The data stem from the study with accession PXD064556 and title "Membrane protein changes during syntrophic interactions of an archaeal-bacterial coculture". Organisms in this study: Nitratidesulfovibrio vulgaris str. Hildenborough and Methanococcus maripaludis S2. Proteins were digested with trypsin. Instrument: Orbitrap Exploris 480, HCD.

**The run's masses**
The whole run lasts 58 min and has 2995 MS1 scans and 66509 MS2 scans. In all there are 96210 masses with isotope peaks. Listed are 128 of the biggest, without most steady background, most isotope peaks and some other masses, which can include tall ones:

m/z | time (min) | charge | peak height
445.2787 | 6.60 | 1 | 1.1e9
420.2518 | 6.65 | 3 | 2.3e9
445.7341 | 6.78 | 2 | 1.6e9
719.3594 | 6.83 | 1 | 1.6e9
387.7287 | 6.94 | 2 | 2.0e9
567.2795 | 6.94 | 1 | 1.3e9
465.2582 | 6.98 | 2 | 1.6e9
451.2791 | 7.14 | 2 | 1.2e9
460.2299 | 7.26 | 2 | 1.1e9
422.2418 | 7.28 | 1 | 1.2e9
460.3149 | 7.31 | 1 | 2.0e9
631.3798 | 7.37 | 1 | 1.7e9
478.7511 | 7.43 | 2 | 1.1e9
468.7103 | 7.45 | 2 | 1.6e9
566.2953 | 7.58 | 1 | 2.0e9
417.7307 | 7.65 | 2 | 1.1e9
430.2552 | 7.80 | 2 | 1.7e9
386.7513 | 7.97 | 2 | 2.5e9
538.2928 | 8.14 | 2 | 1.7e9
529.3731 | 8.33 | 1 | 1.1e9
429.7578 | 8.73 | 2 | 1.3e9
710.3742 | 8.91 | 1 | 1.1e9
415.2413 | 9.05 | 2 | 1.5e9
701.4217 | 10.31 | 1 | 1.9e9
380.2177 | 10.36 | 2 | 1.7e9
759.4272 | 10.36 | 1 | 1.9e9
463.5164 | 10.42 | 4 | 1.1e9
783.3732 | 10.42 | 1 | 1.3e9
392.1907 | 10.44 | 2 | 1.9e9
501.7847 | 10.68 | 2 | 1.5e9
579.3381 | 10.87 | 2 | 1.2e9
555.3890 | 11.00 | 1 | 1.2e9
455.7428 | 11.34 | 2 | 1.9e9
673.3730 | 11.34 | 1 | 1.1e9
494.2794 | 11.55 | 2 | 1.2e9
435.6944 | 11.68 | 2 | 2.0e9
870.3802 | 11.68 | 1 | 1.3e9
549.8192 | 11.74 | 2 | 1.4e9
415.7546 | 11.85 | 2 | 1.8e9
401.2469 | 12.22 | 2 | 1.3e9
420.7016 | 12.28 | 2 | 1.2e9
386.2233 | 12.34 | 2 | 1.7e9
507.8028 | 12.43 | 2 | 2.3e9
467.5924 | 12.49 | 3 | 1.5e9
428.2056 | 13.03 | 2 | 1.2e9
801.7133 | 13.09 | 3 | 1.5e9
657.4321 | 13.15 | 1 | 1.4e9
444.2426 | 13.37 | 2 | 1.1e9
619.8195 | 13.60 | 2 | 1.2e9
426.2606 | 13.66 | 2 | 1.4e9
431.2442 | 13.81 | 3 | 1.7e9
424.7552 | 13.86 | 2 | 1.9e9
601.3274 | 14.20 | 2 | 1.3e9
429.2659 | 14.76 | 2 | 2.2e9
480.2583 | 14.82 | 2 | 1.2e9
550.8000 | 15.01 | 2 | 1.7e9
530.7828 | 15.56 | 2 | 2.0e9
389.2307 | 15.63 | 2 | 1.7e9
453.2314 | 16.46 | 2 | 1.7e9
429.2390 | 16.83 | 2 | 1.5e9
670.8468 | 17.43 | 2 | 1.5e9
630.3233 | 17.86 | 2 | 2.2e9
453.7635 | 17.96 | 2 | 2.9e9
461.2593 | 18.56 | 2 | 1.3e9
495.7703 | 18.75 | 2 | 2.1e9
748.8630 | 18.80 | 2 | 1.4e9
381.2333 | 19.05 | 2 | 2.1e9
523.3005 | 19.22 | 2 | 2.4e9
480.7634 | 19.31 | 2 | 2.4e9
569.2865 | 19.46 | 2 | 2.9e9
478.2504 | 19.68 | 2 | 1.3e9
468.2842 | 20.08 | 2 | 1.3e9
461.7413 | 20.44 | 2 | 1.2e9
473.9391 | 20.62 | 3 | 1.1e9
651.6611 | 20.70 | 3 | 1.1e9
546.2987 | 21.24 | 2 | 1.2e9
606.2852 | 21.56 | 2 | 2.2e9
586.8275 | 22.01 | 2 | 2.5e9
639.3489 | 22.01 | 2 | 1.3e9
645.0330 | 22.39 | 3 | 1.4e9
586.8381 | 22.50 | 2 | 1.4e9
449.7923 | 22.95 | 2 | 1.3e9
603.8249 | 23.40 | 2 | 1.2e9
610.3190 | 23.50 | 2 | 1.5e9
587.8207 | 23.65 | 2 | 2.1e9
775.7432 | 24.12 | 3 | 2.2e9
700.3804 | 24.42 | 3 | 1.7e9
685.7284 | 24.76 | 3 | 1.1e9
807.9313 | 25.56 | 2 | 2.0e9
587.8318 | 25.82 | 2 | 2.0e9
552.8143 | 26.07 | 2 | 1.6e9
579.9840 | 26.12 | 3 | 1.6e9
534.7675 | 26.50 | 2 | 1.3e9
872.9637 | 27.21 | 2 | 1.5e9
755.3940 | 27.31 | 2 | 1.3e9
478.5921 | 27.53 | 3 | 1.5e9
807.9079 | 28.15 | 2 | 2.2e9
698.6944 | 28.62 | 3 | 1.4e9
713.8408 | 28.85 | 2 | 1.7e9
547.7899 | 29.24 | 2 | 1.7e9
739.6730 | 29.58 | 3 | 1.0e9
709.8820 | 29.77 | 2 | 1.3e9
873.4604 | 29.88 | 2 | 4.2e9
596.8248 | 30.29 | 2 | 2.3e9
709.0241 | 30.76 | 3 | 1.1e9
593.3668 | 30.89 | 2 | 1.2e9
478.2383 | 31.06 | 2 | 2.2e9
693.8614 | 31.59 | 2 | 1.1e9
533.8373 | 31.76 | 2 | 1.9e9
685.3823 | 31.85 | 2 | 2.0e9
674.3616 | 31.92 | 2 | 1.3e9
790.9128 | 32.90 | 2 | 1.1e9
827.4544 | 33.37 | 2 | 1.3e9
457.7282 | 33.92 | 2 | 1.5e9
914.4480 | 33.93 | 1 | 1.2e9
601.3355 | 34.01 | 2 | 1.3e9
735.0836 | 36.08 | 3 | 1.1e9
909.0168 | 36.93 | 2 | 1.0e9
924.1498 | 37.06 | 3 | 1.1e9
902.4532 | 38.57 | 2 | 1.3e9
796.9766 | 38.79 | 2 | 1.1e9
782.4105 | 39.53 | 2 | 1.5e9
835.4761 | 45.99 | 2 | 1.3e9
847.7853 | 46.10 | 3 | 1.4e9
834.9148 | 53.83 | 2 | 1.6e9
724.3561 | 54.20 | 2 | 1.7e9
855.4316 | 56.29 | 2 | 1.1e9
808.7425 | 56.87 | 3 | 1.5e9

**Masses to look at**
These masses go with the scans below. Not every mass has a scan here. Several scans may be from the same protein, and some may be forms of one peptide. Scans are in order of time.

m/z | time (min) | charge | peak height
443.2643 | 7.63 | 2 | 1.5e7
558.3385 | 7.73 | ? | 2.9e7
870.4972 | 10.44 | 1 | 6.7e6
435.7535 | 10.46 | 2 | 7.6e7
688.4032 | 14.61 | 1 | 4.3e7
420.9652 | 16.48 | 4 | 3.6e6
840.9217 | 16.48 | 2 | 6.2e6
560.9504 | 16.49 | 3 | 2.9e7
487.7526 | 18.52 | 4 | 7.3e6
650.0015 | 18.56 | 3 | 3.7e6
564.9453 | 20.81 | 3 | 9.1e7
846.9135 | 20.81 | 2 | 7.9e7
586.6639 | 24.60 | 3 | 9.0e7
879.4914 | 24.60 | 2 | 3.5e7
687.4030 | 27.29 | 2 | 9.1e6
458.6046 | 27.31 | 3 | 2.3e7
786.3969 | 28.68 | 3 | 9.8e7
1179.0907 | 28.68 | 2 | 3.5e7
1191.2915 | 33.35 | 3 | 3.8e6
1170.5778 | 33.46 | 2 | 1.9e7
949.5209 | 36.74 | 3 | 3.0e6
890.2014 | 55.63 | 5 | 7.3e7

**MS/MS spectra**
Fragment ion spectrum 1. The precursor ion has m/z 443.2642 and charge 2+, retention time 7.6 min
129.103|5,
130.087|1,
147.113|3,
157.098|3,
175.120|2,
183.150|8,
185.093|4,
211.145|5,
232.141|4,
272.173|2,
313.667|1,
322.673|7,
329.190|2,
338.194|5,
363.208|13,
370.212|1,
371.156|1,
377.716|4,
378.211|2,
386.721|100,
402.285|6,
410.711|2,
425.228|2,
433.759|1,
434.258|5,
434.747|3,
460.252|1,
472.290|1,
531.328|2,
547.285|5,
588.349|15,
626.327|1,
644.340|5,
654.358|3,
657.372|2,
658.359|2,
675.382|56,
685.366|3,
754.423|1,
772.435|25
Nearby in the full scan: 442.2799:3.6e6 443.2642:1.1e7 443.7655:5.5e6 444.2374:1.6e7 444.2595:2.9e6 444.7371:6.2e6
Match: LPSGEVRK (0.99)
Source protein: Large ribosomal subunit protein uL2 (rplB, Q72CH7, Nitratidesulfovibrio vulgaris)
Marked peaks: y1 147.113 | y3 402.285 | y4 531.328 | y5 588.349 | y6 675.382 | y6++ 338.194 | y7 772.435 | y7++ 386.721 | b2 211.145 | b7++ 370.212 | y1-H2O 129.103 | y1-NH3 130.087 | y6-H2O 657.372 | y6-NH3 658.359 | y6-H2O++ 329.190 | y7-H2O 754.423 | y7-H2O++ 377.716 | y7-NH3++ 378.211 | a2 183.150 | prec-H2O++ 434.258 | prec-NH3++ 434.747 | int. PS-CO 157.098 | int. PS 185.093 | int. PSGE 371.156 | int. PSGEVR 626.327

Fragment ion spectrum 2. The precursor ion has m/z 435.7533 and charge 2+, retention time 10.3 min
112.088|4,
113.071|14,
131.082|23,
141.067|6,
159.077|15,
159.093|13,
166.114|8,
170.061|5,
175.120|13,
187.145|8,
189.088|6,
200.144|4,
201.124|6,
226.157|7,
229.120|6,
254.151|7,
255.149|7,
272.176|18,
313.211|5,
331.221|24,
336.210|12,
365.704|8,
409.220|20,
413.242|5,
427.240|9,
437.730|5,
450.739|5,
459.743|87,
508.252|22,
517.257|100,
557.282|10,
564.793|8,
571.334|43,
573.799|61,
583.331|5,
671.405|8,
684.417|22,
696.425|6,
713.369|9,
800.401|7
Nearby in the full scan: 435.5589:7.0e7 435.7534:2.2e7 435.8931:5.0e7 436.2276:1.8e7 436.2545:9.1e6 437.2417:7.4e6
Match: WLGNRPK (0.90)
Source protein: Large ribosomal subunit protein uL2 (rplB, Q72CH7, Nitratidesulfovibrio vulgaris)
Marked peaks: y5 571.334 | y6 684.417 | y2-H2O 226.157 | a2 272.176 | prec-NH3++ 427.240 | imm. R-NH3 112.088 | imm. W 159.093

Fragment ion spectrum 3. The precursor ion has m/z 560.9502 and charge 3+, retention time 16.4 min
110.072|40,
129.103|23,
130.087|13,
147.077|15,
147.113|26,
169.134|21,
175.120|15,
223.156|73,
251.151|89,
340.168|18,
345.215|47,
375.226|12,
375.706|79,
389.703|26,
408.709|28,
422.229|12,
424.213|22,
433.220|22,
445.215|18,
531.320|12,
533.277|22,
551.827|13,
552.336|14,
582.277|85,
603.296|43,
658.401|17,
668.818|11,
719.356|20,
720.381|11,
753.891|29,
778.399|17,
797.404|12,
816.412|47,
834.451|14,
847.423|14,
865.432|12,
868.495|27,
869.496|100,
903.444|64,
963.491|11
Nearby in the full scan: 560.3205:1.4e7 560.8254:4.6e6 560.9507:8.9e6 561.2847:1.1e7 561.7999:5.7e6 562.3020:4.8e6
Match: SSGGRHPVSPWGMPTK (0.99)
Source protein: Large ribosomal subunit protein uL2 (rplB, Q72CH7, Nitratidesulfovibrio vulgaris)
Marked peaks: y1 147.113 | y3 345.215 | y5 533.277 | y6 719.356 | y7 816.412 | y7++ 408.709 | y8 903.444 | y14++ 753.891 | y15++ 797.404 | b5 445.215 | b6 582.277 | b7++ 340.168 | b8 778.399 | b8++ 389.703 | b9 865.432 | b9++ 433.220 | b12++ 603.296 | b13++ 668.818 | y1-H2O 129.103 | y1-NH3 130.087 | b9-H2O 847.423 | b9-H2O++ 424.213 | a2 147.077 | imm. H 110.072

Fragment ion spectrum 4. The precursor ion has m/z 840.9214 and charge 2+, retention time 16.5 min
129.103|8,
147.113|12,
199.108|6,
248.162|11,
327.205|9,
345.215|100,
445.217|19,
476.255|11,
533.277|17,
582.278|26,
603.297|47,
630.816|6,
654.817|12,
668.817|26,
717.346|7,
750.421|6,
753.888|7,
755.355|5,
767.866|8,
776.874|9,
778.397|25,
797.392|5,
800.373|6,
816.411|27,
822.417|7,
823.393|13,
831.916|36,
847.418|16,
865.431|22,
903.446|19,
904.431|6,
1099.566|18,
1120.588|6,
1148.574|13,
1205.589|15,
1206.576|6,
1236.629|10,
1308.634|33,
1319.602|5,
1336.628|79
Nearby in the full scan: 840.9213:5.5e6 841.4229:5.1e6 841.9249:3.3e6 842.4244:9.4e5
Same neutral mass as scan 3, in a different charge state and at about the same time. The peaks in common include scan 3's b12++, b13++, y1, y3, y5, y7, y8 and y14++.
Match: SSGGRHPVSPWGMPTK (0.99)
Source protein: Large ribosomal subunit protein uL2 (rplB, Q72CH7, Nitratidesulfovibrio vulgaris)
Marked peaks: y1 147.113 | y2 248.162 | y3 345.215 | y4 476.255 | y5 533.277 | y7 816.411 | y8 903.446 | y10 1099.566 | y11 1236.629 | y14++ 753.888 | b5 445.217 | b6 582.278 | b8 778.397 | b9 865.431 | b11 1148.574 | b12 1205.589 | b12++ 603.297 | b13 1336.628 | b13++ 668.817 | b14++ 717.346 | b15++ 767.866 | y1-H2O 129.103 | y3-H2O 327.205 | b9-H2O 847.418 | b13-NH3 1319.602 | a13 1308.634 | prec-H2O++ 831.916 | int. PT 199.108

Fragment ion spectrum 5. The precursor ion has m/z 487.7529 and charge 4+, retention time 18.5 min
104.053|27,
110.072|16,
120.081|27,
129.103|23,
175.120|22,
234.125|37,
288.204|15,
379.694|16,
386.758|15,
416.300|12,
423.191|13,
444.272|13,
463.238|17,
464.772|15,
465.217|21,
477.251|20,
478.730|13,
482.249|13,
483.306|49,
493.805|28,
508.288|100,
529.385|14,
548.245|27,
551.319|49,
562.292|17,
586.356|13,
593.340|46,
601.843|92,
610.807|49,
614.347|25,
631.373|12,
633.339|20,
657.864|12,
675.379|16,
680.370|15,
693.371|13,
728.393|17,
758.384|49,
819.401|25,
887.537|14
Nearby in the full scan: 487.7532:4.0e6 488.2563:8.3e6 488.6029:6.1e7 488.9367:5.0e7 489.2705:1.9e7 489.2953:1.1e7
Match: not identified

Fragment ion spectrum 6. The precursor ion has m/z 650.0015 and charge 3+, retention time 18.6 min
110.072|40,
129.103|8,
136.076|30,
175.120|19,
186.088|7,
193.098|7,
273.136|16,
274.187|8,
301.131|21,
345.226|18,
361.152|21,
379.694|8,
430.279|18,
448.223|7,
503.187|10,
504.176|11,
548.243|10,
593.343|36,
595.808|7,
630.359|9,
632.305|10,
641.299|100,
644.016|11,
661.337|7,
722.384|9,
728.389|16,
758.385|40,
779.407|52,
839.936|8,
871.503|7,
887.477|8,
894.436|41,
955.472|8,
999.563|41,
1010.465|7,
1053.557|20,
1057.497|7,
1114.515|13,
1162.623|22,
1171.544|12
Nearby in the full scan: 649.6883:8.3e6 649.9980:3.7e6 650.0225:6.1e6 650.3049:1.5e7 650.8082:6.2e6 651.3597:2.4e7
Match: not identified

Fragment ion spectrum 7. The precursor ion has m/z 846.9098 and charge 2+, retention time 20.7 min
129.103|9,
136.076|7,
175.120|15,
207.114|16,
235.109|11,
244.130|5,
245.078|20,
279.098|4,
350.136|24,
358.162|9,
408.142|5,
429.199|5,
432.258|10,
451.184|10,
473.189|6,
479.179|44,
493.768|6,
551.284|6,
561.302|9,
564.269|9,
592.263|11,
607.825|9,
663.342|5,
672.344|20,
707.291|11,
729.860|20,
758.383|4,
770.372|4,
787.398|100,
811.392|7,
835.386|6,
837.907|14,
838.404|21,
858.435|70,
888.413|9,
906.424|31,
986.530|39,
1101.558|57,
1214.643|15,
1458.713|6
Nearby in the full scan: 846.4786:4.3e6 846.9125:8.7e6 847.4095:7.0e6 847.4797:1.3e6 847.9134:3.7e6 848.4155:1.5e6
Match: MAAHEAM[Oxidation]PRQEHIR (0.20); GVAM[Oxidation]NPIDHPLGGGEGR (0.15); GVAMNPIDHP[Oxidation]LGGGEGR (0.10)
Marked peaks, taking the likeliest candidate: y1 175.120 | prec-H2O++ 837.907 | prec-NH3++ 838.404

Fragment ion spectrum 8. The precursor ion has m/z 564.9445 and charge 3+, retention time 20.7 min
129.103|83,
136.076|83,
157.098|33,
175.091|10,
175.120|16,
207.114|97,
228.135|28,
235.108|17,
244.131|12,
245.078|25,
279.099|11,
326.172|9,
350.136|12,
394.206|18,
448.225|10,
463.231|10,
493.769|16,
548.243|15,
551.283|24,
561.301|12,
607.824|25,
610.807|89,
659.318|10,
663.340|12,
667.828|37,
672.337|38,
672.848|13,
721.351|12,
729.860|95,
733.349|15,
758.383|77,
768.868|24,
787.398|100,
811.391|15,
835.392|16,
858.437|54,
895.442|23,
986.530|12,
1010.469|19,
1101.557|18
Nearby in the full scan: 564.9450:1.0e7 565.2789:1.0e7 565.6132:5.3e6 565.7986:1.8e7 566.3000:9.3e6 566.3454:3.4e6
Match: no peptide assigned

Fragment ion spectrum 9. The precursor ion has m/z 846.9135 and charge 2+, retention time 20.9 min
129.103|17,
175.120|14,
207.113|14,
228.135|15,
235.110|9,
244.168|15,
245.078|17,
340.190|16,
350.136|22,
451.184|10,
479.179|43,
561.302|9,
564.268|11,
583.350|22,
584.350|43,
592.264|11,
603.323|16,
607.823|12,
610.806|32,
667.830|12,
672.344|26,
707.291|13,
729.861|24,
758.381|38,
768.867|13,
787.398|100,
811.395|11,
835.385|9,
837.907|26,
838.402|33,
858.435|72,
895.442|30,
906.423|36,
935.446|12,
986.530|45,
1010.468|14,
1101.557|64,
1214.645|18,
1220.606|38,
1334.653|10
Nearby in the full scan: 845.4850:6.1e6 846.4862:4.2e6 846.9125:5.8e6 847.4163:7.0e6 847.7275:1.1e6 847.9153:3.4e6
Match: GVAMNPIDHP[Oxidation]LGGGEGR (0.65)
Source protein: Large ribosomal subunit protein uL2 (rplB, Q72CH7, Nitratidesulfovibrio vulgaris), if the peptide is right
Marked peaks: y1 175.120 | y8 758.381 | y9 895.442 | y10 1010.468 | y12 1220.606 | y12++ 610.806 | y13 1334.653 | y13++ 667.830 | y15++ 768.867 | b3 228.135 | b9 935.446 | a2 129.103 | prec-H2O++ 837.907 | prec-NH3++ 838.402

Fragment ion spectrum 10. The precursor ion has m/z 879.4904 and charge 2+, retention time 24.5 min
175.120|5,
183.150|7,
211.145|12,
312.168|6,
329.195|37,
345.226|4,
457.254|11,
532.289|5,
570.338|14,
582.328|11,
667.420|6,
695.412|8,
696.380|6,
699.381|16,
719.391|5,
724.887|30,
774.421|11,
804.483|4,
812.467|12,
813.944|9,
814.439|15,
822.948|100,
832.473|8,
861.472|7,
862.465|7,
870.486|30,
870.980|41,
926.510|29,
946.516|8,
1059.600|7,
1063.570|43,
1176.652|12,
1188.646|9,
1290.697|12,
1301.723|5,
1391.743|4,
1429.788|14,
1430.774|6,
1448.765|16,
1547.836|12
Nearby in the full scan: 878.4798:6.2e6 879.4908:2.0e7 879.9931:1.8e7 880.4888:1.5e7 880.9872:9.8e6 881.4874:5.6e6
Match: IPVGTNLHNIELQPGR (0.99)
Source protein: Large ribosomal subunit protein uL2 (rplB, Q72CH7, Nitratidesulfovibrio vulgaris)
Marked peaks: y1 175.120 | y3 329.195 | y4 457.254 | y5 570.338 | y6 699.381 | y7 812.467 | y8 926.510 | y9 1063.570 | y9++ 532.289 | y10 1176.652 | y11 1290.697 | y12 1391.743 | y12++ 696.380 | y13 1448.765 | y13++ 724.887 | y14 1547.836 | y14++ 774.421 | y15++ 822.948 | b2 211.145 | b6 582.328 | b7 695.412 | b8 832.473 | b9 946.516 | b10 1059.600 | b11 1188.646 | b12 1301.723 | b13 1429.788 | y3-NH3 312.168 | y15-H2O++ 813.944 | y15-NH3++ 814.439 | a2 183.150 | a7 667.420 | prec-H2O++ 870.486 | prec-NH3++ 870.980

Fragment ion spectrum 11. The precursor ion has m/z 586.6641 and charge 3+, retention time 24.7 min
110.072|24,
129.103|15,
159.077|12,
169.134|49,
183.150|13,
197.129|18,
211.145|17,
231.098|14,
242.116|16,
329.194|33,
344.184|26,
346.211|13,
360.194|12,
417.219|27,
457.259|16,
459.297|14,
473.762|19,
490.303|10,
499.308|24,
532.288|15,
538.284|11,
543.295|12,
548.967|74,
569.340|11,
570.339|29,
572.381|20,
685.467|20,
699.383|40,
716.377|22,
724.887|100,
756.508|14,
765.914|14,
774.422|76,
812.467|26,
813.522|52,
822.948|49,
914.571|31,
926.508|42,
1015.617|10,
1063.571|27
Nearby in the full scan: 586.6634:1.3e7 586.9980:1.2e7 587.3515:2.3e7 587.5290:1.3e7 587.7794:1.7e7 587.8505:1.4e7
Same neutral mass as scan 10, in a different charge state and at about the same time. Recurring here: that scan's y6, y7, y8, y9, y9++, y13++, y14++ and y15++.
Match: IPVGTNLHNIELQPGR (0.99)
Source protein: Large ribosomal subunit protein uL2 (rplB, Q72CH7, Nitratidesulfovibrio vulgaris)
Marked peaks: y3 329.194 | y4 457.259 | y5 570.339 | y6 699.383 | y7 812.467 | y8 926.508 | y9 1063.571 | y9++ 532.288 | y13++ 724.887 | y14++ 774.422 | y15++ 822.948 | y15+++ 548.967 | b2 211.145 | b9++ 473.762 | y13-NH3++ 716.377 | y14-NH3++ 765.914 | a2 183.150 | int. PV-CO 169.134 | int. PV 197.129 | imm. H 110.072
Probable co-eluting peptide: ASTTGALILAAGK, charge 2, m/z 587.35; its peaks: b2 159.077 | y4 346.211 | y5 459.297 | y6 572.381 | y7 685.467 | y9 813.522 | y10 914.571 | y11 1015.617

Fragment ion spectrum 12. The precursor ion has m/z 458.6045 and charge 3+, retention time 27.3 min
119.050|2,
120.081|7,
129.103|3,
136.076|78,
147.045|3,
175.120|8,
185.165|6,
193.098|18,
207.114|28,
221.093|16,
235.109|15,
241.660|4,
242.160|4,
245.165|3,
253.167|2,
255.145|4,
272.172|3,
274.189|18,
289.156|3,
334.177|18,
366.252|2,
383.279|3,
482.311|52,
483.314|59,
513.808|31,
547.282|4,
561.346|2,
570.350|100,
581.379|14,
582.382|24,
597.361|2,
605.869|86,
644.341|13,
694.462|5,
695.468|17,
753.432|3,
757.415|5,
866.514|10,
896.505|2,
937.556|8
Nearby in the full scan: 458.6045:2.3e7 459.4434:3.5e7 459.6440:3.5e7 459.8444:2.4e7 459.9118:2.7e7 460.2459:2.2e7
Match: YALLRLPSGEVR (0.99)
Source protein: Large ribosomal subunit protein uL2 (rplB, Q72CH7, Nitratidesulfovibrio vulgaris)
Marked peaks: y1 175.120 | y2 274.189 | y5 547.282 | y6 644.341 | y9++ 513.808 | y10++ 570.350 | y11++ 605.869 | b2 235.109 | y8-NH3 896.505 | y10-H2O++ 561.346 | y11-NH3++ 597.361 | a2 207.114 | int. LLR 383.279 | imm. Y 136.076
Probable co-eluting peptide: GYIVPLPR, charge 2, m/z 457.78; its peaks: b2 221.093 | y2 272.172 | b3 334.177 | y4 482.311 | y5 581.379 | y6 694.462

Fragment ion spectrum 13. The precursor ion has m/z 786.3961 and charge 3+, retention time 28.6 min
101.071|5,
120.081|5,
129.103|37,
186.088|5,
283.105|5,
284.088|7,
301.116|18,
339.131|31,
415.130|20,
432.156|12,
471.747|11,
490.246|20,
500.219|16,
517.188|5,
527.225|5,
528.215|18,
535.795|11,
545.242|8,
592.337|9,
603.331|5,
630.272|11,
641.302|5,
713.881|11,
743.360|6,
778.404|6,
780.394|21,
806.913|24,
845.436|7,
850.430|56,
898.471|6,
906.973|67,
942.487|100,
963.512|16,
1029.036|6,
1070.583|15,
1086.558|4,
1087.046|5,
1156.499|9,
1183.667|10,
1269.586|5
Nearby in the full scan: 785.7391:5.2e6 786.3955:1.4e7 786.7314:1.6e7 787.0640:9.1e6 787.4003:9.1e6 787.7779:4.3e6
Match: QGDMILSGEGADIKPGNALPMSR (0.99)
Source protein: Large ribosomal subunit protein uL2 (rplB, Q72CH7, Nitratidesulfovibrio vulgaris)
Marked peaks: y4 490.246 | y5 603.331 | y8 845.436 | y9 942.487 | y9++ 471.747 | y10 1070.583 | y10++ 535.795 | y11 1183.667 | y11++ 592.337 | y14++ 713.881 | y15++ 778.404 | y16++ 806.913 | y17++ 850.430 | y18++ 906.973 | y19++ 963.512 | y20++ 1029.036 | y21++ 1086.558 | b2 186.088 | b3 301.116 | b4 432.156 | b5 545.242 | b3-H2O 283.105 | b3-NH3 284.088 | b4-NH3 415.130 | b5-H2O 527.225 | b5-NH3 528.215 | b6-NH3 641.302 | b12-H2O 1156.499 | b13-H2O 1269.586 | a1 101.071 | prec-H2O+++ 780.394

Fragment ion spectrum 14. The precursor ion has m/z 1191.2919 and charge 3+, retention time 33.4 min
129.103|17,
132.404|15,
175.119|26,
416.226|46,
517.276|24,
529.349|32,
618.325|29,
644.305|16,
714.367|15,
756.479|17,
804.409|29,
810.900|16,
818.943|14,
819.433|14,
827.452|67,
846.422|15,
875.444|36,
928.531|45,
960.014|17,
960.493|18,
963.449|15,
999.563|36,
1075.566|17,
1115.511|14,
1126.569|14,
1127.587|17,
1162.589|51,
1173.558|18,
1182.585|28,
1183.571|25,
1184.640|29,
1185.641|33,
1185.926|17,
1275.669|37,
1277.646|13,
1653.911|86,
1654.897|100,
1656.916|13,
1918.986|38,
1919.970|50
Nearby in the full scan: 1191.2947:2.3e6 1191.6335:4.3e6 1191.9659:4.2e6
Match: none found

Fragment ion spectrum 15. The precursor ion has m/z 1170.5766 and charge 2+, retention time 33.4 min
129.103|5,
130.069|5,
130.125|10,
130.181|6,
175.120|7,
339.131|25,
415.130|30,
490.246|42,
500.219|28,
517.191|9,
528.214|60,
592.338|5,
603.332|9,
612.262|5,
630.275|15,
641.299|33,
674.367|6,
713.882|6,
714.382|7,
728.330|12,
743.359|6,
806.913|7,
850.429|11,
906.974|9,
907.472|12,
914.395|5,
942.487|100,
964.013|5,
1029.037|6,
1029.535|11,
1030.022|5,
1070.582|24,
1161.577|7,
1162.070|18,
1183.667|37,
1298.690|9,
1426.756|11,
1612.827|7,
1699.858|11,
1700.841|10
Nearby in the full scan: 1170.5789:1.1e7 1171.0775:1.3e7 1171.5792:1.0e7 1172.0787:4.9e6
Against scan 13, this peptide measures about 17.03 Da lighter. Recurring here: that scan's y10, y11, y11++, y14++, y16++, y17++, y18++ and y20++. Moved by the same mass: that scan's b4 to 415.130, b5 to 528.214.
Match: [Gln->pyro-Glu]-QGDMILSGEGADIKPGNALPMSR (0.99)
Source protein: Large ribosomal subunit protein uL2 (rplB, Q72CH7, Nitratidesulfovibrio vulgaris)
Marked peaks: y1 175.120 | y4 490.246 | y5 603.332 | y6 674.367 | y9 942.487 | y10 1070.582 | y11 1183.667 | y11++ 592.338 | y12 1298.690 | y14 1426.756 | y14++ 713.882 | y16 1612.827 | y16++ 806.913 | y17 1699.858 | y17++ 850.429 | y18++ 906.974 | y20++ 1029.037 | b4 415.130 | b5 528.214 | b6 641.299 | b7 728.330 | b9 914.395 | a5 500.219 | prec-H2O++ 1161.577 | prec-NH3++ 1162.070 | y14++ 13C 714.382 | y18++ 13C 907.472 | y20++ 13C 1029.535

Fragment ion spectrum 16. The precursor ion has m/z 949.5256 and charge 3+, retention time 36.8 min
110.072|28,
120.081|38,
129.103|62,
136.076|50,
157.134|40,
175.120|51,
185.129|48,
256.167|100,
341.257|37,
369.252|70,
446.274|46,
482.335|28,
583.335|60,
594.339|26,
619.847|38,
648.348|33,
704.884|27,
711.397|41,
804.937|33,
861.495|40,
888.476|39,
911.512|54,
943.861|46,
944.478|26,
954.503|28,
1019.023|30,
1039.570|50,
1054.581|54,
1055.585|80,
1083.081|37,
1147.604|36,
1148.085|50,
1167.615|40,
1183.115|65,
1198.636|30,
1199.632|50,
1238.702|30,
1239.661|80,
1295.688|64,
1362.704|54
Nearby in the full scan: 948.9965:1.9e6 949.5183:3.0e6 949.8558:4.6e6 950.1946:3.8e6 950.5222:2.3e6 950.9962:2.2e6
Match: ALAILAEKEALDAELGAQQSLQHGTLR (0.99)
Source protein: Transcriptional regulator, LysR family (DVU_2111, Q72A86, Nitratidesulfovibrio vulgaris)
Marked peaks: y1 175.120 | y4 446.274 | y5 583.335 | y6 711.397 | y8 911.512 | y9 1039.570 | y10 1167.615 | y12 1295.688 | y12++ 648.348 | y13++ 704.884 | y18++ 954.503 | y19++ 1019.023 | y20++ 1083.081 | y21++ 1147.604 | y22++ 1183.115 | y23++ 1239.661 | b2 185.129 | b3 256.167 | b4 369.252 | b5 482.335 | b12 1238.702 | a2 157.134 | a4 341.257 | imm. H 110.072

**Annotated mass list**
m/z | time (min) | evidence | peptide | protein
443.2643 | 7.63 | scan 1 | LPSGEVRK | rplB
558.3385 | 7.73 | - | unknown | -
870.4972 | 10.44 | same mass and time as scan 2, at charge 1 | WLGNRPK | rplB
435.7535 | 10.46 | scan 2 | WLGNRPK | rplB
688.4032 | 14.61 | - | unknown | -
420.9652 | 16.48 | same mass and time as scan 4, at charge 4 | SSGGRHPVSPWGMPTK | rplB
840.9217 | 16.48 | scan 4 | SSGGRHPVSPWGMPTK | rplB
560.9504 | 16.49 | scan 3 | SSGGRHPVSPWGMPTK | rplB
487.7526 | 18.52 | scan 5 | unknown | -
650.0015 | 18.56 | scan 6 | unknown | -
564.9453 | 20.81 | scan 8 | unknown | -
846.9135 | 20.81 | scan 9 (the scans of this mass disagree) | GVAMNPIDHP[Oxidation]LGGGEGR (uncertain) | rplB, if the peptide is right
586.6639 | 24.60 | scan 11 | IPVGTNLHNIELQPGR | rplB
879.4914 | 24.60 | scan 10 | IPVGTNLHNIELQPGR | rplB
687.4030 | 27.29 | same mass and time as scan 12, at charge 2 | YALLRLPSGEVR | rplB
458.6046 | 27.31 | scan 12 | YALLRLPSGEVR | rplB
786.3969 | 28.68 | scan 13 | QGDMILSGEGADIKPGNALPMSR | rplB
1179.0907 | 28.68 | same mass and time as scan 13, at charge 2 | QGDMILSGEGADIKPGNALPMSR | rplB
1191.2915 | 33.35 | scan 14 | unknown | -
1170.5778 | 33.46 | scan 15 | [Gln->pyro-Glu]-QGDMILSGEGADIKPGNALPMSR | rplB
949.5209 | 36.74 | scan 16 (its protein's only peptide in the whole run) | ALAILAEKEALDAELGAQQSLQHGTLR | Transcriptional regulator, LysR family (Q72A86) (rests on one peptide)
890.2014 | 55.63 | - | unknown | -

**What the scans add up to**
- Scans 1, 2, 3, 4, 10, 11, 12, 13 and 15: 6 peptides of Large ribosomal subunit protein uL2 (rplB, Q72CH7, Nitratidesulfovibrio vulgaris). These scans cover residues 112-150, 171-183, 213-219 and 239-254 of its 276 residues. Scan 9 may belong here too.